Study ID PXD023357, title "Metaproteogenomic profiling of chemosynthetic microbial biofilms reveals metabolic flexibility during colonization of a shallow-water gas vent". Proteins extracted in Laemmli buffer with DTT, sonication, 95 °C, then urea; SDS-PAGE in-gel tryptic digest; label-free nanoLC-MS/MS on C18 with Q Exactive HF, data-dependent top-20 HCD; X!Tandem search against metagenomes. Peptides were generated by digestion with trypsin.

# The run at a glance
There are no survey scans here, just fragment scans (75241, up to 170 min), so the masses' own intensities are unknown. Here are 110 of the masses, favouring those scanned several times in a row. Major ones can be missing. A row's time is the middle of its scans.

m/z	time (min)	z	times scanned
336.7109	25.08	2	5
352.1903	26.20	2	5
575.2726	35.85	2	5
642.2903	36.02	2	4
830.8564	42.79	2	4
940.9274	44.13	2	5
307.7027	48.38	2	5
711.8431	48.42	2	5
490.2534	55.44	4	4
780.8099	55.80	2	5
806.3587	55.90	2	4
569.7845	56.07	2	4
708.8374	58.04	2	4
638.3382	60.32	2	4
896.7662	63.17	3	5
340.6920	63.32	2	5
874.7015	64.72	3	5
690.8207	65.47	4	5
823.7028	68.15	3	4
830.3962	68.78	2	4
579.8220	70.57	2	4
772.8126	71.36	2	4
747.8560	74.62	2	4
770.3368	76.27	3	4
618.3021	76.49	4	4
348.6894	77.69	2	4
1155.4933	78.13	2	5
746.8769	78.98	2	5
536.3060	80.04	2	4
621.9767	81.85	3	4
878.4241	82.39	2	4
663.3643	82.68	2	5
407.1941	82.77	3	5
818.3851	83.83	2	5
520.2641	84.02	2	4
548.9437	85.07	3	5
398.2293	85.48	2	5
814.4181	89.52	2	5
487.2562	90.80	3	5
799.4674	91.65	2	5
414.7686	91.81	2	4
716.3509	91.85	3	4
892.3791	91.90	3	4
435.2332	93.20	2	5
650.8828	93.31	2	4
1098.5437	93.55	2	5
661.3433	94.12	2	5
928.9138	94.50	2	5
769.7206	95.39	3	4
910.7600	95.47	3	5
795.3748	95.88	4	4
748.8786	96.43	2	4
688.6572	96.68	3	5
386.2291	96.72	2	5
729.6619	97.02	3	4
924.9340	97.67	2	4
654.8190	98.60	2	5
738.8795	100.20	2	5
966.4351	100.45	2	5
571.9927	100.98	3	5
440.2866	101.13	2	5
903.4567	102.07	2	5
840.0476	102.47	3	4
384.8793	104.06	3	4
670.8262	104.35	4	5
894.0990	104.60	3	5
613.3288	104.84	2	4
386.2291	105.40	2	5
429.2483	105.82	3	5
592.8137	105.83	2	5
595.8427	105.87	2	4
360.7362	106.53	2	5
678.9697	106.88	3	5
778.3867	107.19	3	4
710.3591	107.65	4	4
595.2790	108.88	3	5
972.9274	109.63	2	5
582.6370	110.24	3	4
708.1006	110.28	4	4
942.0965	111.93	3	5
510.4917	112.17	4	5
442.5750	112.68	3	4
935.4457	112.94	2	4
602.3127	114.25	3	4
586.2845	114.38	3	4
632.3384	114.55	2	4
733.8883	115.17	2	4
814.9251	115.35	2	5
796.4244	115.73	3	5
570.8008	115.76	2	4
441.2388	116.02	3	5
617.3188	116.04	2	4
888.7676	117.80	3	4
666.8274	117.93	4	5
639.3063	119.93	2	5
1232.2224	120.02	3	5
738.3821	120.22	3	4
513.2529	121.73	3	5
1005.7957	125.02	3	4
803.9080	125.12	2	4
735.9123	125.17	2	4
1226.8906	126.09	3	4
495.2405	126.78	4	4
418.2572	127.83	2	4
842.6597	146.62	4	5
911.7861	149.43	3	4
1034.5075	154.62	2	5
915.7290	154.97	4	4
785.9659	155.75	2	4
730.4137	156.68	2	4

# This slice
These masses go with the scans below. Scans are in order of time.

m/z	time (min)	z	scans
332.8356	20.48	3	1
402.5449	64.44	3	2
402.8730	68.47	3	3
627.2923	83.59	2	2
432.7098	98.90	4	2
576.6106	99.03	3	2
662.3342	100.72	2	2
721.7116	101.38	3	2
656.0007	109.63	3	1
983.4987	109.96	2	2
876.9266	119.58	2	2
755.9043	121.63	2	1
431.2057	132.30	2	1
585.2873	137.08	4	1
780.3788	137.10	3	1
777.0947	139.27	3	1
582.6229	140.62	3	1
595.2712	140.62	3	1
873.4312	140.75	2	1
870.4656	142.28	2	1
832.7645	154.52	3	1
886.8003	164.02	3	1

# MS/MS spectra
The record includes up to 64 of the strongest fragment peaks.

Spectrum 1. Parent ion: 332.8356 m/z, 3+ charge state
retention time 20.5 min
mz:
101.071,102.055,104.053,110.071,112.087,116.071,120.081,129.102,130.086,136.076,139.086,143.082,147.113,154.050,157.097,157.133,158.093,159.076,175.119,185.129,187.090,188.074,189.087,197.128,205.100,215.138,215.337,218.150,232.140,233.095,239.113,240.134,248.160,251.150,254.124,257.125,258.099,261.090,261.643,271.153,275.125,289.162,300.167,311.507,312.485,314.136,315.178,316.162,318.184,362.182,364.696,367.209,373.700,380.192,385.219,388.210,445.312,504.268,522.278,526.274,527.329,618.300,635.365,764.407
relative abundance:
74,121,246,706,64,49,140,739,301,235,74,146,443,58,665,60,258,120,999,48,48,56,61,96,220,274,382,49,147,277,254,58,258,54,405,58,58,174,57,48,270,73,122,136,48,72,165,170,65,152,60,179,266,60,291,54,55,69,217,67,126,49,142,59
First choice: TMEIHHTK
Probability: 0.99
Assignments: 102.055 (immonium E), 104.053 (immonium M), 110.071 (immonium H), 116.071 (y2-NH3++), 129.102 (y1-H2O), 130.086 (y1-NH3), 147.113 (y1), 205.100 (a2), 233.095 (b2), 248.160 (y2), 261.643 (y4++), 318.184 (y5++), 362.182 (int. EIH-H2O), 367.209 (y3-H2O), 373.700 (y6-H2O++), 380.192 (int. EIH), 385.219 (y3), 388.210 (int. IHH), 504.268 (y4-H2O), 522.278 (y4), 635.365 (y5), 764.407 (y6)

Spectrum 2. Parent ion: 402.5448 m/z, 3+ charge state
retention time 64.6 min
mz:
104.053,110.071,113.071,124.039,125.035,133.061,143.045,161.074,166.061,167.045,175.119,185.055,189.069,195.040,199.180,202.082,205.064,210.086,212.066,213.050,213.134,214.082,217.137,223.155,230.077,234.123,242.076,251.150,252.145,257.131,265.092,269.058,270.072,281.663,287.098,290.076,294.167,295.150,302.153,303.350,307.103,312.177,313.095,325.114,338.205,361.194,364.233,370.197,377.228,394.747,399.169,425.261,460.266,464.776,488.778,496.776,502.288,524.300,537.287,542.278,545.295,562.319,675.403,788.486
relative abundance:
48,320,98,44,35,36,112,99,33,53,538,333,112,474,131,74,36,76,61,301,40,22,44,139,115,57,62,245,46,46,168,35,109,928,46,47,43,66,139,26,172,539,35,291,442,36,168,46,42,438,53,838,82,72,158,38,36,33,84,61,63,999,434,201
First choice: DNGMLLHIHR
Probability: 0.99
Assignments: 104.053 (immonium M), 110.071 (immonium H), 161.074 (int. GM-CO), 175.119 (y1), 189.069 (int. GM), 202.082 (a2), 212.066 (b2-H2O), 213.050 (b2-NH3), 213.134 (y3++), 223.155 (int. LH-CO), 230.077 (b2), 251.150 (int. LH), 270.072 (b3-NH3), 281.663 (y4++), 287.098 (b3), 294.167 (y2-H2O), 295.150 (y2-NH3), 302.153 (int. GML), 312.177 (y2), 338.205 (y5++), 364.233 (int. LLH), 394.747 (y6++), 425.261 (y3), 460.266 (y7++), 488.778 (y8++), 537.287 (y9-NH3++), 545.295 (y4-NH3), 562.319 (y4), 675.403 (y5), 788.486 (y6)

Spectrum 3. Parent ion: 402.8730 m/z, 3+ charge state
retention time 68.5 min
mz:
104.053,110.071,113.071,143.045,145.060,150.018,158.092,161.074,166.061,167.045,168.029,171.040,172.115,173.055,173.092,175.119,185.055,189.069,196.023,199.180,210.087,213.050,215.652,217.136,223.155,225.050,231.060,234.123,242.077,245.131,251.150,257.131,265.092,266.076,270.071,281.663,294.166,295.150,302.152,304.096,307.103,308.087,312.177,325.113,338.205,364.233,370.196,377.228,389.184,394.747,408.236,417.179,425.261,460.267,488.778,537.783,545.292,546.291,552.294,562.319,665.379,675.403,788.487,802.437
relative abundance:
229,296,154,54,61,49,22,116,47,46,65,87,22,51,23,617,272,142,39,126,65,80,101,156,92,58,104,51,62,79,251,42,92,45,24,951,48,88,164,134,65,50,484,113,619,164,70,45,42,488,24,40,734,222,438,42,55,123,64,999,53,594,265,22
Against scan 2, the neutral mass is about 0.98 Da heavier. Shared peaks include scan 2's y4, y4++, y5, y5++, y6, y6++, y7++ and y8++. Moved by the same mass: scan 2's b2 to 231.060.
First choice: DN(+0.98)GMLLHIHR
Probability: 0.99
Assignments: 104.053 (immonium M), 110.071 (immonium H), 145.060 (int. N(+0.98)G-CO), 158.092 (y1-NH3), 161.074 (int. GM-CO), 173.055 (int. N(+0.98)G), 175.119 (y1), 189.069 (int. GM), 213.050 (b2-H2O), 217.136 (int. ML-CO), 223.155 (int. LH-CO), 231.060 (b2), 245.131 (int. ML), 251.150 (int. LH), 270.071 (b3-H2O), 281.663 (y4++), 294.166 (y2-H2O), 295.150 (y2-NH3), 302.152 (int. GML), 304.096 (int. N(+0.98)GM), 312.177 (y2), 338.205 (y5++), 364.233 (int. LLH), 394.747 (y6++), 408.236 (y3-NH3), 417.179 (int. N(+0.98)GML), 425.261 (y3), 460.267 (y7++), 488.778 (y8++), 537.783 (y9-NH3++), 545.292 (y4-NH3), 546.291 (y9++), 562.319 (y4), 675.403 (y5), 788.487 (y6)

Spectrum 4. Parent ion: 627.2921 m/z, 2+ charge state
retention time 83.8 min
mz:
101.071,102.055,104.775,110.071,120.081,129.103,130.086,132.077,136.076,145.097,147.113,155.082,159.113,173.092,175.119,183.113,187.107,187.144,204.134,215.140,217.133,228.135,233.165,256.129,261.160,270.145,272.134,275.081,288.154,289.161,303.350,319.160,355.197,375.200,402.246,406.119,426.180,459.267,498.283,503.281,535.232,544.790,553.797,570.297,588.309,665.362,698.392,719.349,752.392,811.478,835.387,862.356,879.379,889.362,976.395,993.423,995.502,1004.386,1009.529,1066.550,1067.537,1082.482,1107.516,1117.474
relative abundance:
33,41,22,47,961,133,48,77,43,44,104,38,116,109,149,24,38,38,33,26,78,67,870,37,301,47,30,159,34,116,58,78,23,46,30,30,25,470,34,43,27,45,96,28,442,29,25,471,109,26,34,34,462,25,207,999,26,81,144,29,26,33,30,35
First choice: FLNC(+57.02)MEGINR
Probability: 0.99
Assignments: 102.055 (immonium E), 120.081 (immonium F), 175.119 (y1), 228.135 (int. LN), 233.165 (a2), 261.160 (b2), 272.134 (y2-NH3), 275.081 (int. NC(+57.02)), 289.161 (y2), 375.200 (b3), 402.246 (y3), 406.119 (int. NC(+57.02)M), 459.267 (y4), 535.232 (b4), 570.297 (y5-H2O), 588.309 (y5), 719.349 (y6), 862.356 (y7-NH3), 879.379 (y7), 976.395 (y8-NH3), 993.423 (y8)

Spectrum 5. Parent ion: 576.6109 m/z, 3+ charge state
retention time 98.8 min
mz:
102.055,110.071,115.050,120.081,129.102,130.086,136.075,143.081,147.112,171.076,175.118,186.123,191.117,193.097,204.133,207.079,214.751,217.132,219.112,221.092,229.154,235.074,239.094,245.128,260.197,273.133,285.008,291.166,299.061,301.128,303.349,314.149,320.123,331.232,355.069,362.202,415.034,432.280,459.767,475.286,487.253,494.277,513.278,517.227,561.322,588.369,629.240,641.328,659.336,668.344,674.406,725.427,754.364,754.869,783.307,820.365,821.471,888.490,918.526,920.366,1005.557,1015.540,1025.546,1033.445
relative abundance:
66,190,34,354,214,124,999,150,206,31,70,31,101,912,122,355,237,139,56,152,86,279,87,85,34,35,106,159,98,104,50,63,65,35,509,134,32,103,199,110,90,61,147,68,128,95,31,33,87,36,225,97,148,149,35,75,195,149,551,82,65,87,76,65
First choice: GYGDFYHYHLLASGK
Probability: 0.99
Assignments: 110.071 (immonium H), 120.081 (immonium F), 129.102 (y1-H2O), 130.086 (y1-NH3), 136.075 (immonium Y), 147.112 (y1), 186.123 (y2-H2O), 193.097 (a2), 204.133 (y2), 221.092 (b2), 273.133 (int. YH-CO), 291.166 (y3), 301.128 (int. YH), 320.123 (int. GDF), 362.202 (y4), 475.286 (y5), 513.278 (y9++), 588.369 (y6), 659.336 (y11-H2O++), 668.344 (y11++), 725.427 (y7), 754.364 (y13++), 754.869 (y13++ M+1), 888.490 (y8), 1025.546 (y9)

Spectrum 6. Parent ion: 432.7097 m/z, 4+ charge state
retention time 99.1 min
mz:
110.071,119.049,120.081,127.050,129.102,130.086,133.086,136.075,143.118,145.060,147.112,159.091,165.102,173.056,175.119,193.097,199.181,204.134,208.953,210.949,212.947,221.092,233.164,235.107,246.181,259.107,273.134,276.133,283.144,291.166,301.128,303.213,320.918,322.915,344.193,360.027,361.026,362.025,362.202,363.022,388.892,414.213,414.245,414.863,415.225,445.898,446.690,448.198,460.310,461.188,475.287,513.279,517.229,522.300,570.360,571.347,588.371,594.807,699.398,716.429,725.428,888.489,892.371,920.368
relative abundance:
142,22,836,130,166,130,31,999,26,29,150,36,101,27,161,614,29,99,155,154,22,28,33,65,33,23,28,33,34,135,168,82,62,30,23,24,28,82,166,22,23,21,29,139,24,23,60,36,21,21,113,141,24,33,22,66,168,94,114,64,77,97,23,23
The same neutral mass as scan 5, in a different charge state and at about the same time. Recurring here: that scan's y2, y3, y4, y5, y6, y7, y8 and y9++.
First choice: GYGDFYHYHLLASGK
Probability: 0.99
Assignments: 110.071 (immonium H), 120.081 (immonium F), 127.050 (int. SG-H2O), 129.102 (y1-H2O), 130.086 (y1-NH3), 136.075 (immonium Y), 145.060 (int. SG), 147.112 (y1), 173.056 (int. GD), 193.097 (a2), 204.134 (y2), 221.092 (b2), 273.134 (int. YH-CO), 291.166 (y3), 301.128 (int. YH), 344.193 (y4-H2O), 362.202 (y4), 414.213 (int. YHL), 445.898 (y11+++), 448.198 (int. FYH), 475.287 (y5), 513.279 (y9++), 570.360 (y6-H2O), 571.347 (y6-NH3), 588.371 (y6), 594.807 (y10++), 725.428 (y7), 888.489 (y8)

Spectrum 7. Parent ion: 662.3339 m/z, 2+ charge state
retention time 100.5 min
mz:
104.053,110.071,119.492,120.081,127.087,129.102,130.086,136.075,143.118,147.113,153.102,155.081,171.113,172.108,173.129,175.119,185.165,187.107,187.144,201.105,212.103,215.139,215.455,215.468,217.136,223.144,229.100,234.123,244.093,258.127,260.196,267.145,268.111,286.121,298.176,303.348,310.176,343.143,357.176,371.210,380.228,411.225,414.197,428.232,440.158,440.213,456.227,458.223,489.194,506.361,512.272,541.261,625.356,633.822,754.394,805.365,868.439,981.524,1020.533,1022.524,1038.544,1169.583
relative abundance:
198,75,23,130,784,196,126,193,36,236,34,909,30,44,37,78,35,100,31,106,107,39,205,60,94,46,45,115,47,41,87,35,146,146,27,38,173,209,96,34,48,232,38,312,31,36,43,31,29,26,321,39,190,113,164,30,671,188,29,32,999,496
First choice: GPMGINELTTYK
Probability: 0.99
Assignments: 104.053 (immonium M), 127.087 (a2), 129.102 (y1-H2O), 130.086 (y1-NH3), 136.075 (immonium Y), 143.118 (int. GI-CO), 147.113 (y1), 155.081 (b2), 171.113 (int. GI), 187.144 (int. LT-CO), 201.105 (int. PM-CO), 215.139 (int. LT), 229.100 (int. PM), 244.093 (int. NE), 258.127 (a3), 268.111 (b3-H2O), 286.121 (b3), 310.176 (y2), 343.143 (b4), 357.176 (int. INE), 411.225 (y3), 414.197 (int. GINE), 428.232 (a5), 456.227 (b5), 458.223 (int. NELT), 512.272 (y4), 625.356 (y5), 633.822 (y11++), 754.394 (y6), 868.439 (y7), 981.524 (y8), 1020.533 (y9-H2O), 1038.544 (y9), 1169.583 (y10)

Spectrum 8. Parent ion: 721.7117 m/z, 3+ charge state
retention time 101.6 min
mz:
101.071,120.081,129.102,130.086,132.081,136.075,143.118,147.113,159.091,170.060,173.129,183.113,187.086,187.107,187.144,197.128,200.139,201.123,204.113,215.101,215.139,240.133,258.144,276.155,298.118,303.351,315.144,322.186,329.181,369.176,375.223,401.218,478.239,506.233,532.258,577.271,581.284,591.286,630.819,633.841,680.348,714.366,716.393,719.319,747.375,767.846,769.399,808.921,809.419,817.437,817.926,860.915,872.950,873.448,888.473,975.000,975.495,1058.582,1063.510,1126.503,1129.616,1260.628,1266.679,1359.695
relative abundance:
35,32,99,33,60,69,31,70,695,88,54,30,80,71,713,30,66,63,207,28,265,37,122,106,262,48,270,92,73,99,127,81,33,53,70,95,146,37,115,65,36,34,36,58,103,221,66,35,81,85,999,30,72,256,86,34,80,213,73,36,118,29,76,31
First choice: TLWQPGVDHAGIATQNVVEK
Probability: 0.99
Assignments: 101.071 (immonium Q), 129.102 (y1-H2O), 130.086 (y1-NH3), 147.113 (y1), 159.091 (immonium W), 187.107 (int. VD-CO), 187.144 (a2), 197.128 (b2-H2O), 215.101 (int. VD), 215.139 (b2), 258.144 (y2-H2O), 276.155 (y2), 315.144 (int. WQ), 369.176 (int. PGVD), 375.223 (y3), 401.218 (b3), 506.233 (int. PGVDH), 577.271 (int. PGVDHA), 633.841 (y12++), 716.393 (y6), 769.399 (y15++), 808.921 (y16-H2O++), 809.419 (y16-NH3++), 817.437 (y7), 817.926 (y16++), 872.950 (y17-H2O++), 873.448 (y17-NH3++), 888.473 (y8), 975.000 (y18++), 1058.582 (y10), 1129.616 (y11), 1266.679 (y12)

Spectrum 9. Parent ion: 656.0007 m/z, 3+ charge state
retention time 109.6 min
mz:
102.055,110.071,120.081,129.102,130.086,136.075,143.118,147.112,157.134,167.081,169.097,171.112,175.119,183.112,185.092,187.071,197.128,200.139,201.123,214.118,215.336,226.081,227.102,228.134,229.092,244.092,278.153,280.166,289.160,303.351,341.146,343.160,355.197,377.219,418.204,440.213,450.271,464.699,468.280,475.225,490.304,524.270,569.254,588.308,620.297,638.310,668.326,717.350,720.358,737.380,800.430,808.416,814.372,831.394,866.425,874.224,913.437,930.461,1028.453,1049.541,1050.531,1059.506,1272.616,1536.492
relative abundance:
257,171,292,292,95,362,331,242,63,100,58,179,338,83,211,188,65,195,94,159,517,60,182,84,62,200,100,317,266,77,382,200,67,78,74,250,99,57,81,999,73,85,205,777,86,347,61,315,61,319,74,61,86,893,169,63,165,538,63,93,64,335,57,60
First choice: VAPSLPENVEVNELGENR
Probability: 0.99
Assignments: 102.055 (immonium E), 143.118 (a2), 167.081 (int. PS-H2O), 169.097 (int. AP), 171.112 (b2), 175.119 (y1), 183.112 (int. SL-H2O), 185.092 (int. PS), 187.071 (int. GE), 201.123 (int. SL), 214.118 (int. NV), 226.081 (int. EN-H2O), 227.102 (int. PE), 244.092 (int. EN), 289.160 (y2), 341.146 (int. PEN), 343.160 (int. ENV), 355.197 (b4), 418.204 (y3), 440.213 (int. PENV), 450.271 (b5-H2O), 468.280 (b5), 475.225 (y4), 524.270 (int. PSLPE), 569.254 (int. PENVE), 588.308 (y5), 638.310 (int. PSLPEN), 668.326 (int. PENVEV), 717.350 (y6), 808.416 (b8), 814.372 (y7-NH3), 831.394 (y7), 913.437 (y8-NH3), 930.461 (y8), 1059.506 (y9), 1272.616 (y11)

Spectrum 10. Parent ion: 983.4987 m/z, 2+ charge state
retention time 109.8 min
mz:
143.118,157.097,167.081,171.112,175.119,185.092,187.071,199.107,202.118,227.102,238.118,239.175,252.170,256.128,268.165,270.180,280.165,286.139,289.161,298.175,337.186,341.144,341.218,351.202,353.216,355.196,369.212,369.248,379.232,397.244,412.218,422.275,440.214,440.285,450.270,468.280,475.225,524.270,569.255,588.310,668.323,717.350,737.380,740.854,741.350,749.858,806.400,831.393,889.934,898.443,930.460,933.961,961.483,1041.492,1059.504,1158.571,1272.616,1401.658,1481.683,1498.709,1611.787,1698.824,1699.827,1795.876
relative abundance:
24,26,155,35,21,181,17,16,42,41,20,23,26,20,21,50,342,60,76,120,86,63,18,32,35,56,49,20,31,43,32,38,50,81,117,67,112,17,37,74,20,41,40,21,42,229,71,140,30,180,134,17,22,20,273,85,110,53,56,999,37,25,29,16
The same neutral mass as scan 9, in a different charge state and at about the same time. Shared peaks include that scan's y2, y4, y5, y6, y7, y8, y9 and y11.
First choice: VAPSLPENVEVNELGENR
Probability: 0.99
Assignments: 143.118 (a2), 157.097 (int. PS-CO), 167.081 (int. PS-H2O), 171.112 (b2), 175.119 (y1), 185.092 (int. PS), 187.071 (int. GE), 199.107 (int. PE-CO), 227.102 (int. PE), 238.118 (int. APS-H2O), 256.128 (int. APS), 268.165 (b3), 280.165 (int. PSL-H2O), 289.161 (y2), 298.175 (int. PSL), 337.186 (b4-H2O), 341.144 (int. PEN), 355.196 (b4), 369.212 (int. APSL), 440.214 (int. PENV), 440.285 (a5), 450.270 (b5-H2O), 468.280 (b5), 475.225 (y4), 524.270 (int. PSLPE), 569.255 (int. PENVE), 588.310 (y5), 668.323 (int. PENVEV), 717.350 (y6), 740.854 (y13-H2O++), 741.350 (y13-NH3++), 749.858 (y13++), 806.400 (y14++), 831.393 (y7), 889.934 (y16-NH3++), 898.443 (y16++), 930.460 (y8), 933.961 (y17++), 1041.492 (y9-H2O), 1059.504 (y9), 1158.571 (y10), 1272.616 (y11), 1401.658 (y12), 1481.683 (y13-NH3), 1498.709 (y13), 1611.787 (y14), 1698.824 (y15), 1699.827 (y15 M+1), 1795.876 (y16)

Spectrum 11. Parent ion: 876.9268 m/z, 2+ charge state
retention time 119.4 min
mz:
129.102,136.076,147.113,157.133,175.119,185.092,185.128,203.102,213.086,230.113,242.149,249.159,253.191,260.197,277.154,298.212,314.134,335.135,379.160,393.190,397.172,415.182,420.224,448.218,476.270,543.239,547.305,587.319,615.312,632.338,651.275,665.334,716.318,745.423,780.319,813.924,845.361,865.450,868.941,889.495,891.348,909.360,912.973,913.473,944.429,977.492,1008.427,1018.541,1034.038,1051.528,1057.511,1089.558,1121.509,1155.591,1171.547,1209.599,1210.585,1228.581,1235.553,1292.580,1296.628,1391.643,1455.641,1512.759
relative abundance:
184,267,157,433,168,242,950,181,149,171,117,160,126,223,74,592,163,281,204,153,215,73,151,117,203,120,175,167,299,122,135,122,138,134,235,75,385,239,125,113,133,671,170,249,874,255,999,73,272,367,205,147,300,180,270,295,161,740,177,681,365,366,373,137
First choice: ALLYGNIVEEEEAM(+15.99)R
Probability: 0.99
Assignments: 136.076 (immonium Y), 157.133 (a2), 175.119 (y1), 185.128 (b2), 249.159 (int. LY-CO), 277.154 (int. LY), 298.212 (b3), 335.135 (int. YGN), 393.190 (y3), 448.218 (int. LYGN), 615.312 (b6-NH3), 632.338 (b6), 651.275 (y5), 716.318 (y6-CH4SO), 745.423 (b7), 780.319 (y6), 845.361 (y7-CH4SO), 891.348 (y7-H2O), 909.360 (y7), 944.429 (y8-CH4SO), 1008.427 (y8), 1057.511 (y9-CH4SO), 1121.509 (y9), 1228.581 (y11-CH4SO), 1235.553 (y10), 1292.580 (y11), 1391.643 (y12-CH4SO), 1455.641 (y12)

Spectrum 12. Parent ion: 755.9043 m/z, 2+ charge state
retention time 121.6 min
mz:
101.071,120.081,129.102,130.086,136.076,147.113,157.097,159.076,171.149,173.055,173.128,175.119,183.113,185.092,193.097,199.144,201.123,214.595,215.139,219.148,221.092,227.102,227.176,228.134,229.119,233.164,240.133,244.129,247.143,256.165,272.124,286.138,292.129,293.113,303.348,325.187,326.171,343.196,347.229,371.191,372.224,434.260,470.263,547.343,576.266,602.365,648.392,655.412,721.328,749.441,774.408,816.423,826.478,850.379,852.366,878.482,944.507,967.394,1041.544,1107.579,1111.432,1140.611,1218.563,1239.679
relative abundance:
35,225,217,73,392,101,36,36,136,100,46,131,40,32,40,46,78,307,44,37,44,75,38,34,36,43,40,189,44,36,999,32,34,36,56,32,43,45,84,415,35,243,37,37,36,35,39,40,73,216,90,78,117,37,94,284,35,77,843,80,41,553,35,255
First choice: DGVVVYT(+27.99)TTISSLK
Probability: 0.90
Assignments: 129.102 (y1-H2O), 130.086 (y1-NH3), 136.076 (immonium Y), 147.113 (y1), 157.097 (int. GV), 171.149 (int. VV-CO), 173.055 (b2), 173.128 (int. IS-CO), 183.113 (int. IS-H2O), 199.144 (int. VV), 201.123 (int. IS), 215.139 (int. TI), 244.129 (a3), 256.165 (int. GVV), 272.124 (b3), 293.113 (int. YT(+27.99)), 343.196 (a4), 347.229 (y3), 371.191 (b4), 434.260 (y4), 470.263 (b5), 547.343 (y5), 648.392 (y6), 749.441 (y7), 878.482 (y8), 1041.544 (y9), 1140.611 (y10), 1239.679 (y11)

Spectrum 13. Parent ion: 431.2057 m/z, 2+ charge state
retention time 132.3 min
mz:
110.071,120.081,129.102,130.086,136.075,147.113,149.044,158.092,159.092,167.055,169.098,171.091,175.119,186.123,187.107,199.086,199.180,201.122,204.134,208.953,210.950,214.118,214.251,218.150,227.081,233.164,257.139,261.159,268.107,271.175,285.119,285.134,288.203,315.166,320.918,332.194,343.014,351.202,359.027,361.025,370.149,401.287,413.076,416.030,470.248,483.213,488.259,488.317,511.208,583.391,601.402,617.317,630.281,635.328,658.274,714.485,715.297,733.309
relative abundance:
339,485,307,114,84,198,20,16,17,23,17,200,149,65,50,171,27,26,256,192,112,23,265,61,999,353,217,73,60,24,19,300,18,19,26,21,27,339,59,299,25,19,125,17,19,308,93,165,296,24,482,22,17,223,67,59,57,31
First choice: VNHC(+57.02)FGK
Probability: 0.25
Assignments: 110.071 (immonium H), 120.081 (immonium F), 129.102 (y1-H2O), 130.086 (y1-NH3), 147.113 (y1), 186.123 (a2), 187.107 (y2-NH3), 204.134 (y2), 214.118 (b2), 351.202 (y3), 483.213 (a4), 511.208 (b4), 630.281 (a5), 658.274 (b5), 715.297 (b6)

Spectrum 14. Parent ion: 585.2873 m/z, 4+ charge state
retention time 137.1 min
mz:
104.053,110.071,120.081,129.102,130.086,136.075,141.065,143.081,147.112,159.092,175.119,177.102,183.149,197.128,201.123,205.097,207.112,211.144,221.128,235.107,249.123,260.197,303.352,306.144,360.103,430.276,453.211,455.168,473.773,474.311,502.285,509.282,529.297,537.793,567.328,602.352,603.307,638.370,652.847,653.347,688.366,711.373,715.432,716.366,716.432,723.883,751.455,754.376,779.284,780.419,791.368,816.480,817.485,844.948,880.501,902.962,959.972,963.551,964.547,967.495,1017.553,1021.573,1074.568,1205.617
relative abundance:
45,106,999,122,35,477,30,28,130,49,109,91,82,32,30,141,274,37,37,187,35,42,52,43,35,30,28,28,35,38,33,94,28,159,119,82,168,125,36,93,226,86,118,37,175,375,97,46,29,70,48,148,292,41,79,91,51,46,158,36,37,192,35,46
First choice: YAANDDELAAVMGHEIAHALAR
Probability: 0.99
Assignments: 104.053 (immonium M), 110.071 (immonium H), 136.075 (immonium Y), 143.081 (int. AA), 175.119 (y1), 207.112 (a2), 235.107 (b2), 306.144 (b3), 360.103 (int. DDE), 430.276 (y4), 455.168 (int. MGHE), 509.282 (y9++), 537.793 (y10++), 567.328 (y5), 603.307 (y11++), 638.370 (y6), 652.847 (y12++), 688.366 (y13++), 723.883 (y14++), 751.455 (y7), 779.284 (b7), 780.419 (y15++), 844.948 (y16++), 880.501 (y8), 959.972 (y18++), 1017.553 (y9), 1074.568 (y10), 1205.617 (y11)

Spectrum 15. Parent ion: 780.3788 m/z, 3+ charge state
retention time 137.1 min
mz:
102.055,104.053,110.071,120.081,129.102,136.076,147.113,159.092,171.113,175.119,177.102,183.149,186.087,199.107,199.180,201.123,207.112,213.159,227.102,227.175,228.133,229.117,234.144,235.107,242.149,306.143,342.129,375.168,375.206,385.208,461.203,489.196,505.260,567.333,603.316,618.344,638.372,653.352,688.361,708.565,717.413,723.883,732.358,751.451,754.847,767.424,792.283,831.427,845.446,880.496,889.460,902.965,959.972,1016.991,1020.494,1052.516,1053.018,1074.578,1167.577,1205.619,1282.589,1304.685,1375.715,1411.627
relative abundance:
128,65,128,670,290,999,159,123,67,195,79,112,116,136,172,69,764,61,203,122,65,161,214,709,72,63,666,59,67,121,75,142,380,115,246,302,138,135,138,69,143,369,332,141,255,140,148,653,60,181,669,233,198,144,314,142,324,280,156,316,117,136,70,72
First choice: YAANDDELAAVMGHEIAHALAR picked at isotope +1
Probability: 0.99
Assignments: 102.055 (immonium E), 104.053 (immonium M), 110.071 (immonium H), 136.076 (immonium Y), 175.119 (y1), 207.112 (a2), 235.107 (b2), 242.149 (int. AAV), 306.143 (b3), 385.208 (int. ELAA), 567.333 (y5), 603.316 (y11++), 638.372 (y6), 688.361 (y13++), 723.883 (y14++), 751.451 (y7), 880.496 (y8), 959.972 (y18++), 1016.991 (y19++), 1052.516 (y20++), 1053.018 (y20++ M+1), 1074.578 (y10), 1205.619 (y11), 1304.685 (y12), 1375.715 (y13)

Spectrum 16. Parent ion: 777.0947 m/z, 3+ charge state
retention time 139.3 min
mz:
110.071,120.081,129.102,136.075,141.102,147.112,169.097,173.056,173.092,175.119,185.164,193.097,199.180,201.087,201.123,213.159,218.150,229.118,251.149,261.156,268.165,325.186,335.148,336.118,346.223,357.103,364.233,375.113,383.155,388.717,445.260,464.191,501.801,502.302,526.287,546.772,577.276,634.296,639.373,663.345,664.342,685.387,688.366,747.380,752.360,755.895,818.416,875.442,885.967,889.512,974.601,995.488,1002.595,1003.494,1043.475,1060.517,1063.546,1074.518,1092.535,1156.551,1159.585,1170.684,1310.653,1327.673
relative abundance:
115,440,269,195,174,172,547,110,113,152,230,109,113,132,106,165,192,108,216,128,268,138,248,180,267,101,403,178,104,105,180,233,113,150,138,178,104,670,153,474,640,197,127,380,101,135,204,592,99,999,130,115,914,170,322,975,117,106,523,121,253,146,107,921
First choice: VTLYKGINIVPQGEEWVVER
Probability: 0.50
Assignments: 136.075 (immonium Y), 175.119 (y1), 201.123 (b2), 325.186 (int. VPQ), 445.260 (b8++), 501.801 (b9++), 502.302 (y4), 664.342 (y11++), 889.512 (b8), 974.601 (a9), 1002.595 (b9), 1003.494 (y8), 1327.673 (y11)

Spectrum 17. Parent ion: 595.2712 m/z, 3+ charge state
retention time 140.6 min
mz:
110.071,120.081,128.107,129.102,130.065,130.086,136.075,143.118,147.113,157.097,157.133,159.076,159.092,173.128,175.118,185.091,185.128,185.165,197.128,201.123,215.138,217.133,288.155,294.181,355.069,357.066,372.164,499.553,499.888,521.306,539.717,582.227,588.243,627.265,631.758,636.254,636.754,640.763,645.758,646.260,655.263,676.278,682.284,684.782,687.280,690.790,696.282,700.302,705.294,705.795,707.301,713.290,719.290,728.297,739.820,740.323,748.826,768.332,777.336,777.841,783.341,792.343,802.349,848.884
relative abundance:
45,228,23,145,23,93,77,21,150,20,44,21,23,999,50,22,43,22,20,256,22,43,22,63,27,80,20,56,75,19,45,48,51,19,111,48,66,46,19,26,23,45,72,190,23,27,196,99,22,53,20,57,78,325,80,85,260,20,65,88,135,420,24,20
First choice: SLSPFAYSEGWQVFK with a calcium ion in place of two protons (+37.947 Da); the site is not settled
Probability: 0.90
Assignments: 120.081 (immonium F), 129.102 (y1-H2O), 130.086 (y1-NH3), 136.075 (immonium Y), 147.113 (y1), 157.097 (int. SP-CO), 159.092 (immonium W), 173.128 (a2), 185.091 (int. SP), 197.128 (y3++), 201.123 (b2), 288.155 (b3), 294.181 (y2), 372.164 (int. GWQ), 499.553 (y12+++), 499.888 (y12+++ M+1), 521.306 (y4), 700.302 (y11++), 739.820 (y12-H2O++), 740.323 (y12-H2O++ M+1), 748.826 (y12++), 783.341 (y13-H2O++), 792.343 (y13++), 848.884 (y14++)

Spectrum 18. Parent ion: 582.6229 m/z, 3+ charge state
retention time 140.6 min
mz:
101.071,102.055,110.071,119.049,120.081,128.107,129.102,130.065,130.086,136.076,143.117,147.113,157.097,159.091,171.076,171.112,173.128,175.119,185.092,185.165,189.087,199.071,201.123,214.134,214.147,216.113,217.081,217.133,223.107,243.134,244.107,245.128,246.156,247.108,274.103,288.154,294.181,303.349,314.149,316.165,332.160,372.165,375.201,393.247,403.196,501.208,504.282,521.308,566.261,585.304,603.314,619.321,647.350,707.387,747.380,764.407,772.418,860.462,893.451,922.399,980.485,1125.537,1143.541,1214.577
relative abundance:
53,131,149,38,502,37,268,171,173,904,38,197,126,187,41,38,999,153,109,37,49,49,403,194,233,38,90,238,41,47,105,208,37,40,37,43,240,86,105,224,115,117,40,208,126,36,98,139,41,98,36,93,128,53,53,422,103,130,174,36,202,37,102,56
Relative to scan 17, the neutral mass is about 37.94 Da lighter. The peaks in common include scan 17's b2, b3, y1, y2 and y4.
First choice: SLSPFAYSEGWQVFK
Probability: 0.99
Assignments: 101.071 (immonium Q), 102.055 (immonium E), 120.081 (immonium F), 129.102 (y1-H2O), 130.086 (y1-NH3), 136.076 (immonium Y), 147.113 (y1), 157.097 (int. SP-CO), 159.091 (immonium W), 173.128 (a2), 185.092 (int. SP), 189.087 (int. SE-CO), 199.071 (int. SE-H2O), 201.123 (b2), 216.113 (int. GW-CO), 217.081 (int. SE), 217.133 (int. PF-CO), 244.107 (int. GW), 245.128 (int. PF), 274.103 (int. SEG), 288.154 (b3), 294.181 (y2), 314.149 (int. SPF-H2O), 316.165 (int. PFA), 332.160 (int. SPF), 372.165 (int. GWQ), 375.201 (int. QVF), 393.247 (y3), 403.196 (int. SPFA), 501.208 (int. EGWQ), 504.282 (y4-NH3), 521.308 (y4), 566.261 (int. PFAYS), 585.304 (b6-H2O), 603.314 (b6), 707.387 (y5), 747.380 (y6-NH3), 764.407 (y6), 893.451 (y7), 980.485 (y8), 1125.537 (y9-H2O), 1143.541 (y9), 1214.577 (y10)

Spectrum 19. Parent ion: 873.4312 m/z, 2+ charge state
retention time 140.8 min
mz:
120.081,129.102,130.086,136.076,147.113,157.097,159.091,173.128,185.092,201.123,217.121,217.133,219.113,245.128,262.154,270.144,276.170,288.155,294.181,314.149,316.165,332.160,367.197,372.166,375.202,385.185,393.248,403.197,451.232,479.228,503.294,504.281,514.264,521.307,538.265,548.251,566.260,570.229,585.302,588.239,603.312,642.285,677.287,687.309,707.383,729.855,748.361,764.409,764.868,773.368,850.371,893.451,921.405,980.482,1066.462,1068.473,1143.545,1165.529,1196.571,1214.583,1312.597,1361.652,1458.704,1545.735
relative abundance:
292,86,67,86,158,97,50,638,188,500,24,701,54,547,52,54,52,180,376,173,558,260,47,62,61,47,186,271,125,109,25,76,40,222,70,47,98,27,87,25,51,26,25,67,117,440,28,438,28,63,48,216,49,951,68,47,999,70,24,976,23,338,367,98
The same neutral mass as scan 18, at another charge and at about the same time. The peaks in common include scan 18's y3, y4, y5, y6, y7, y8, y9 and y10.
First choice: SLSPFAYSEGWQVFK
Probability: 0.99
Assignments: 120.081 (immonium F), 129.102 (y1-H2O), 130.086 (y1-NH3), 136.076 (immonium Y), 147.113 (y1), 157.097 (int. SP-CO), 159.091 (immonium W), 173.128 (a2), 185.092 (int. SP), 201.123 (b2), 217.133 (int. PF-CO), 219.113 (int. FA), 245.128 (int. PF), 270.144 (b3-H2O), 276.170 (y2-H2O), 288.155 (b3), 294.181 (y2), 314.149 (int. SPF-H2O), 316.165 (int. PFA), 332.160 (int. SPF), 367.197 (b4-H2O), 372.166 (int. GWQ), 375.202 (int. QVF), 393.248 (y3), 403.197 (int. SPFA), 479.228 (int. PFAY), 503.294 (y4-H2O), 504.281 (y4-NH3), 514.264 (b5-H2O), 521.307 (y4), 566.260 (int. PFAYS), 585.302 (b6-H2O), 603.312 (b6), 707.383 (y5), 729.855 (y12++), 748.361 (b7-H2O), 764.409 (y6), 773.368 (y13++), 893.451 (y7), 980.482 (y8), 1143.545 (y9), 1196.571 (y10-H2O), 1214.583 (y10), 1361.652 (y11), 1458.704 (y12), 1545.735 (y13)

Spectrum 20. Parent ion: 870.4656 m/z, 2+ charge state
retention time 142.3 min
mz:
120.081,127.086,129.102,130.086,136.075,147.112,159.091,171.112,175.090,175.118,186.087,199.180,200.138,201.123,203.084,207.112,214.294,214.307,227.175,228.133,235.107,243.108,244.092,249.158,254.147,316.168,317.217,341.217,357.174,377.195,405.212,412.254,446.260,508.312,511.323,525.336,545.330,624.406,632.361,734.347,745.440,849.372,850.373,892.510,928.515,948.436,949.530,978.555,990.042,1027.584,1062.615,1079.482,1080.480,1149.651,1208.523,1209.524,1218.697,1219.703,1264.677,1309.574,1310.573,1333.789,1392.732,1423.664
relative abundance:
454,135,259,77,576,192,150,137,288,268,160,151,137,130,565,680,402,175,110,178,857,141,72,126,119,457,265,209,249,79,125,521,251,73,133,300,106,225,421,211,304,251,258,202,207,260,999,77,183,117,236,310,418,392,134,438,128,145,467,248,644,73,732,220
First choice: AYIGADSLGFLSVEGLK
Probability: 0.99
Assignments: 120.081 (immonium F), 129.102 (y1-H2O), 130.086 (y1-NH3), 136.075 (immonium Y), 147.112 (y1), 171.112 (int. IG), 201.123 (int. SL), 207.112 (a2), 235.107 (b2), 244.092 (int. GAD), 317.217 (y3), 357.174 (int. IGAD), 405.212 (b4), 446.260 (y4), 545.330 (y5), 632.361 (y6), 745.440 (y7), 892.510 (y8), 949.530 (y9), 1062.615 (y10), 1149.651 (y11), 1264.677 (y12), 1392.732 (y14)
Further peaks fit a co-eluting peptide: AMLLTEMVDEEVAMR (2+, m/z 869.42): 175.118 (y1), 203.084 (b2), 316.168 (b3), 377.195 (y3), 734.347 (y6), 849.372 (y7), 948.436 (y8), 1079.482 (y9), 1208.523 (y10), 1309.574 (y11)

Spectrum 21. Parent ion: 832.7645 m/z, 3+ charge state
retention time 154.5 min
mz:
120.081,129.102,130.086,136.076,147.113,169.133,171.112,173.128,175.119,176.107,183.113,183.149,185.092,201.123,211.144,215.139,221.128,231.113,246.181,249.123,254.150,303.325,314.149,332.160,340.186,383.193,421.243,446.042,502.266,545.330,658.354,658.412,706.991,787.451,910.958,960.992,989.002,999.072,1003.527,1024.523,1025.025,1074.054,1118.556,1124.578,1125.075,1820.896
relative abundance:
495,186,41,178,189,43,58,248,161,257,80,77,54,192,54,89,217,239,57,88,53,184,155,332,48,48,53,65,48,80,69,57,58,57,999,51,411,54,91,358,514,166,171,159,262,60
First choice: FTTVAGVPIEDLLDSEEIGEIVK and a sodium ion in place of a proton (+21.982 Da), position not fixed by the fragments
Probability: 0.90
Assignments: 120.081 (immonium F), 129.102 (y1-H2O), 130.086 (y1-NH3), 147.113 (y1), 171.112 (int. VA), 173.128 (int. TV-CO), 183.113 (int. TV-H2O), 183.149 (int. PI-CO), 201.123 (int. TV), 211.144 (int. PI), 221.128 (a2), 231.113 (b2-H2O), 246.181 (y2), 249.123 (b2), 254.150 (int. GVP), 332.160 (b3-H2O), 502.266 (y9++), 545.330 (y5), 658.354 (b7-H2O), 658.412 (y6), 787.451 (y7), 910.958 (y16++), 989.002 (y18++), 1003.527 (y9), 1024.523 (y19++), 1025.025 (y19++ M+1), 1074.054 (y20++), 1118.556 (y10), 1124.578 (y21++), 1125.075 (y21++ M+1), 1820.896 (y16)

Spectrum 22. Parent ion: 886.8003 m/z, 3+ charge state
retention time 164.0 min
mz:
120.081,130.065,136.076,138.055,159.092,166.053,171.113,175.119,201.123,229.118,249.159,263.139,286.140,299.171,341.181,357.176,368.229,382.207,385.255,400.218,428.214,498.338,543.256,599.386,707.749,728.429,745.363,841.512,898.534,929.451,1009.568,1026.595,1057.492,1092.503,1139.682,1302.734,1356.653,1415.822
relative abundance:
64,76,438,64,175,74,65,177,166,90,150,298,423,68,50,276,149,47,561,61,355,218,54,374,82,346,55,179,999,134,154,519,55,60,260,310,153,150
First choice: DLGAAPSPFNSWLYIQGLETLPLR
Probability: 0.99
Assignments: 120.081 (immonium F), 136.076 (immonium Y), 159.092 (immonium W), 171.113 (int. LG), 175.119 (y1), 201.123 (a2), 229.118 (b2), 286.140 (b3), 299.171 (int. IQG), 357.176 (b4), 368.229 (y3-NH3), 385.255 (y3), 400.218 (a5), 428.214 (b5), 498.338 (y4), 543.256 (int. PSPFN), 599.386 (y5), 728.429 (y6), 745.363 (int. PFNSWL), 841.512 (y7), 898.534 (y8), 1009.568 (y9-NH3), 1026.595 (y9), 1057.492 (b11), 1139.682 (y10), 1302.734 (y11), 1356.653 (b13), 1415.822 (y12)

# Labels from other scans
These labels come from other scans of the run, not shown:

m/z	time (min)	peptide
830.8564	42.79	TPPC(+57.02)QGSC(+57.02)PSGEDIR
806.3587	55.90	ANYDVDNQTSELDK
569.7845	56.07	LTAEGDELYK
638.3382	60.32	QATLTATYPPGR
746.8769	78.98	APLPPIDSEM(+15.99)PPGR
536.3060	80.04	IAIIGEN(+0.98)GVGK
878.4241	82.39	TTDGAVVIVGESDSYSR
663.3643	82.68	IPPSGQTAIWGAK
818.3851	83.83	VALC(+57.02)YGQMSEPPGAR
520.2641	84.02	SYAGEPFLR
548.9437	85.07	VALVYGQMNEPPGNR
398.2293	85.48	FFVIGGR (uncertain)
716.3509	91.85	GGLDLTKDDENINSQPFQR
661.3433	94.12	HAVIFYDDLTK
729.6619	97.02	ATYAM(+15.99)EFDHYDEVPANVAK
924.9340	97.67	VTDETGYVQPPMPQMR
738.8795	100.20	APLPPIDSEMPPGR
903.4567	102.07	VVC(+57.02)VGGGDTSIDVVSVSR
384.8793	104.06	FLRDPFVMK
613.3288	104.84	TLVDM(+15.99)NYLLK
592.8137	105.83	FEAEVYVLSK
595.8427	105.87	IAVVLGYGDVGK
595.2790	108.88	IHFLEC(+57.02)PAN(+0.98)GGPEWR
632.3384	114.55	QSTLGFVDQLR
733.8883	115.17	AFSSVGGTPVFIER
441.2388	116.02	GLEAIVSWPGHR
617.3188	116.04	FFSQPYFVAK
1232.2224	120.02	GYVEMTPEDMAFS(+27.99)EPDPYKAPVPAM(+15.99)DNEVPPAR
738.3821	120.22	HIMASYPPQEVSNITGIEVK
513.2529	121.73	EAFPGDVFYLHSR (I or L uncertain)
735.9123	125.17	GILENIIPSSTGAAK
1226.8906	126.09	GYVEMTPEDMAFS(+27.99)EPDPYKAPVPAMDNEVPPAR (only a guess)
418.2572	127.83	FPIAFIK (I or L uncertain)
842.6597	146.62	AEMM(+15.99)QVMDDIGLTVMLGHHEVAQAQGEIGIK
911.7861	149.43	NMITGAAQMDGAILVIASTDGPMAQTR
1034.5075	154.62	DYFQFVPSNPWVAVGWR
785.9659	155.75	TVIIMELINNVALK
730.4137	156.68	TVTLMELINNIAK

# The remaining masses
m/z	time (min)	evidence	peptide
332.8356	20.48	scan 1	TMEIHHTK
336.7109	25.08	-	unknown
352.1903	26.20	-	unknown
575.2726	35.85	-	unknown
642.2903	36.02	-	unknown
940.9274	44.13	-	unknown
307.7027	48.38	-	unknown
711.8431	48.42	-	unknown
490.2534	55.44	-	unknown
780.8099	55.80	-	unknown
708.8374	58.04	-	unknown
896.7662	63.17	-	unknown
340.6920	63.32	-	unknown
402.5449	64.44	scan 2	DNGMLLHIHR
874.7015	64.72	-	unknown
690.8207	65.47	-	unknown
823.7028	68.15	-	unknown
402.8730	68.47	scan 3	DN(+0.98)GMLLHIHR
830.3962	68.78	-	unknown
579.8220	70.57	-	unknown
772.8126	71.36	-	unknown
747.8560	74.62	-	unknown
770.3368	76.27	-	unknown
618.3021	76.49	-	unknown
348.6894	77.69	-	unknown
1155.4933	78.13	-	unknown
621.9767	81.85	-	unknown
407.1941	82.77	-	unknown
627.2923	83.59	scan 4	FLNC(+57.02)MEGINR
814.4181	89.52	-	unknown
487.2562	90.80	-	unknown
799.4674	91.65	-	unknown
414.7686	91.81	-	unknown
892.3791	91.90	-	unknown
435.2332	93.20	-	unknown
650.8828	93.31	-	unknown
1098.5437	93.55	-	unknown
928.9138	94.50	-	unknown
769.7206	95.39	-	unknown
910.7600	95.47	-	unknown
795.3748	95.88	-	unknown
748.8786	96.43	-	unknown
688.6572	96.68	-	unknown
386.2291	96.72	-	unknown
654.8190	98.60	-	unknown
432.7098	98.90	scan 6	GYGDFYHYHLLASGK
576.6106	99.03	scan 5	GYGDFYHYHLLASGK
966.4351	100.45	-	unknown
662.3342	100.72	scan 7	GPMGINELTTYK
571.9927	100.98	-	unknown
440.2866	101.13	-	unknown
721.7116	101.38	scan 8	TLWQPGVDHAGIATQNVVEK
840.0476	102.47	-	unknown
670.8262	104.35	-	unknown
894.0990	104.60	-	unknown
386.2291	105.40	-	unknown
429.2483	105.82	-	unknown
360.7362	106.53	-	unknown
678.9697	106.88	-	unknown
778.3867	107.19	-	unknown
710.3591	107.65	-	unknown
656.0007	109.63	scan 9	VAPSLPENVEVNELGENR
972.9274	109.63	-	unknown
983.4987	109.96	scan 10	VAPSLPENVEVNELGENR
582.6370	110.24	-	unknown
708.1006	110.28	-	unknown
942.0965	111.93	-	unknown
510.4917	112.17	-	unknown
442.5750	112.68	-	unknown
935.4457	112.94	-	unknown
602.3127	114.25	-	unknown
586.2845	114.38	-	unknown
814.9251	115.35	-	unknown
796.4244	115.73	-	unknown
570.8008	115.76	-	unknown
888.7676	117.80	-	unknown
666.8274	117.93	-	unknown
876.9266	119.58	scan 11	ALLYGNIVEEEEAM(+15.99)R
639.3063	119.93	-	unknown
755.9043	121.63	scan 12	DGVVVYT(+27.99)TTISSLK
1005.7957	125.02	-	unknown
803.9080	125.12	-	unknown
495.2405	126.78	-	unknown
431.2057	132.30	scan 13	VNHC(+57.02)FGK (only a guess)
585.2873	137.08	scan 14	YAANDDELAAVMGHEIAHALAR
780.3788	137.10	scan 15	YAANDDELAAVMGHEIAHALAR picked at isotope +1
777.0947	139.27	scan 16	VTLYKGINIVPQGEEWVVER (uncertain)
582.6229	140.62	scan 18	SLSPFAYSEGWQVFK
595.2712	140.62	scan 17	SLSPFAYSEGWQVFK, carrying a calcium ion in place of two protons (+37.947 Da) at an undetermined site
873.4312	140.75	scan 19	SLSPFAYSEGWQVFK
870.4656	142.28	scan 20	AYIGADSLGFLSVEGLK
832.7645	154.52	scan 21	FTTVAGVPIEDLLDSEEIGEIVK, carrying a sodium ion in place of a proton (+21.982 Da) at an undetermined site
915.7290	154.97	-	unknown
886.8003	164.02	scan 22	DLGAAPSPFNSWLYIQGLETLPLR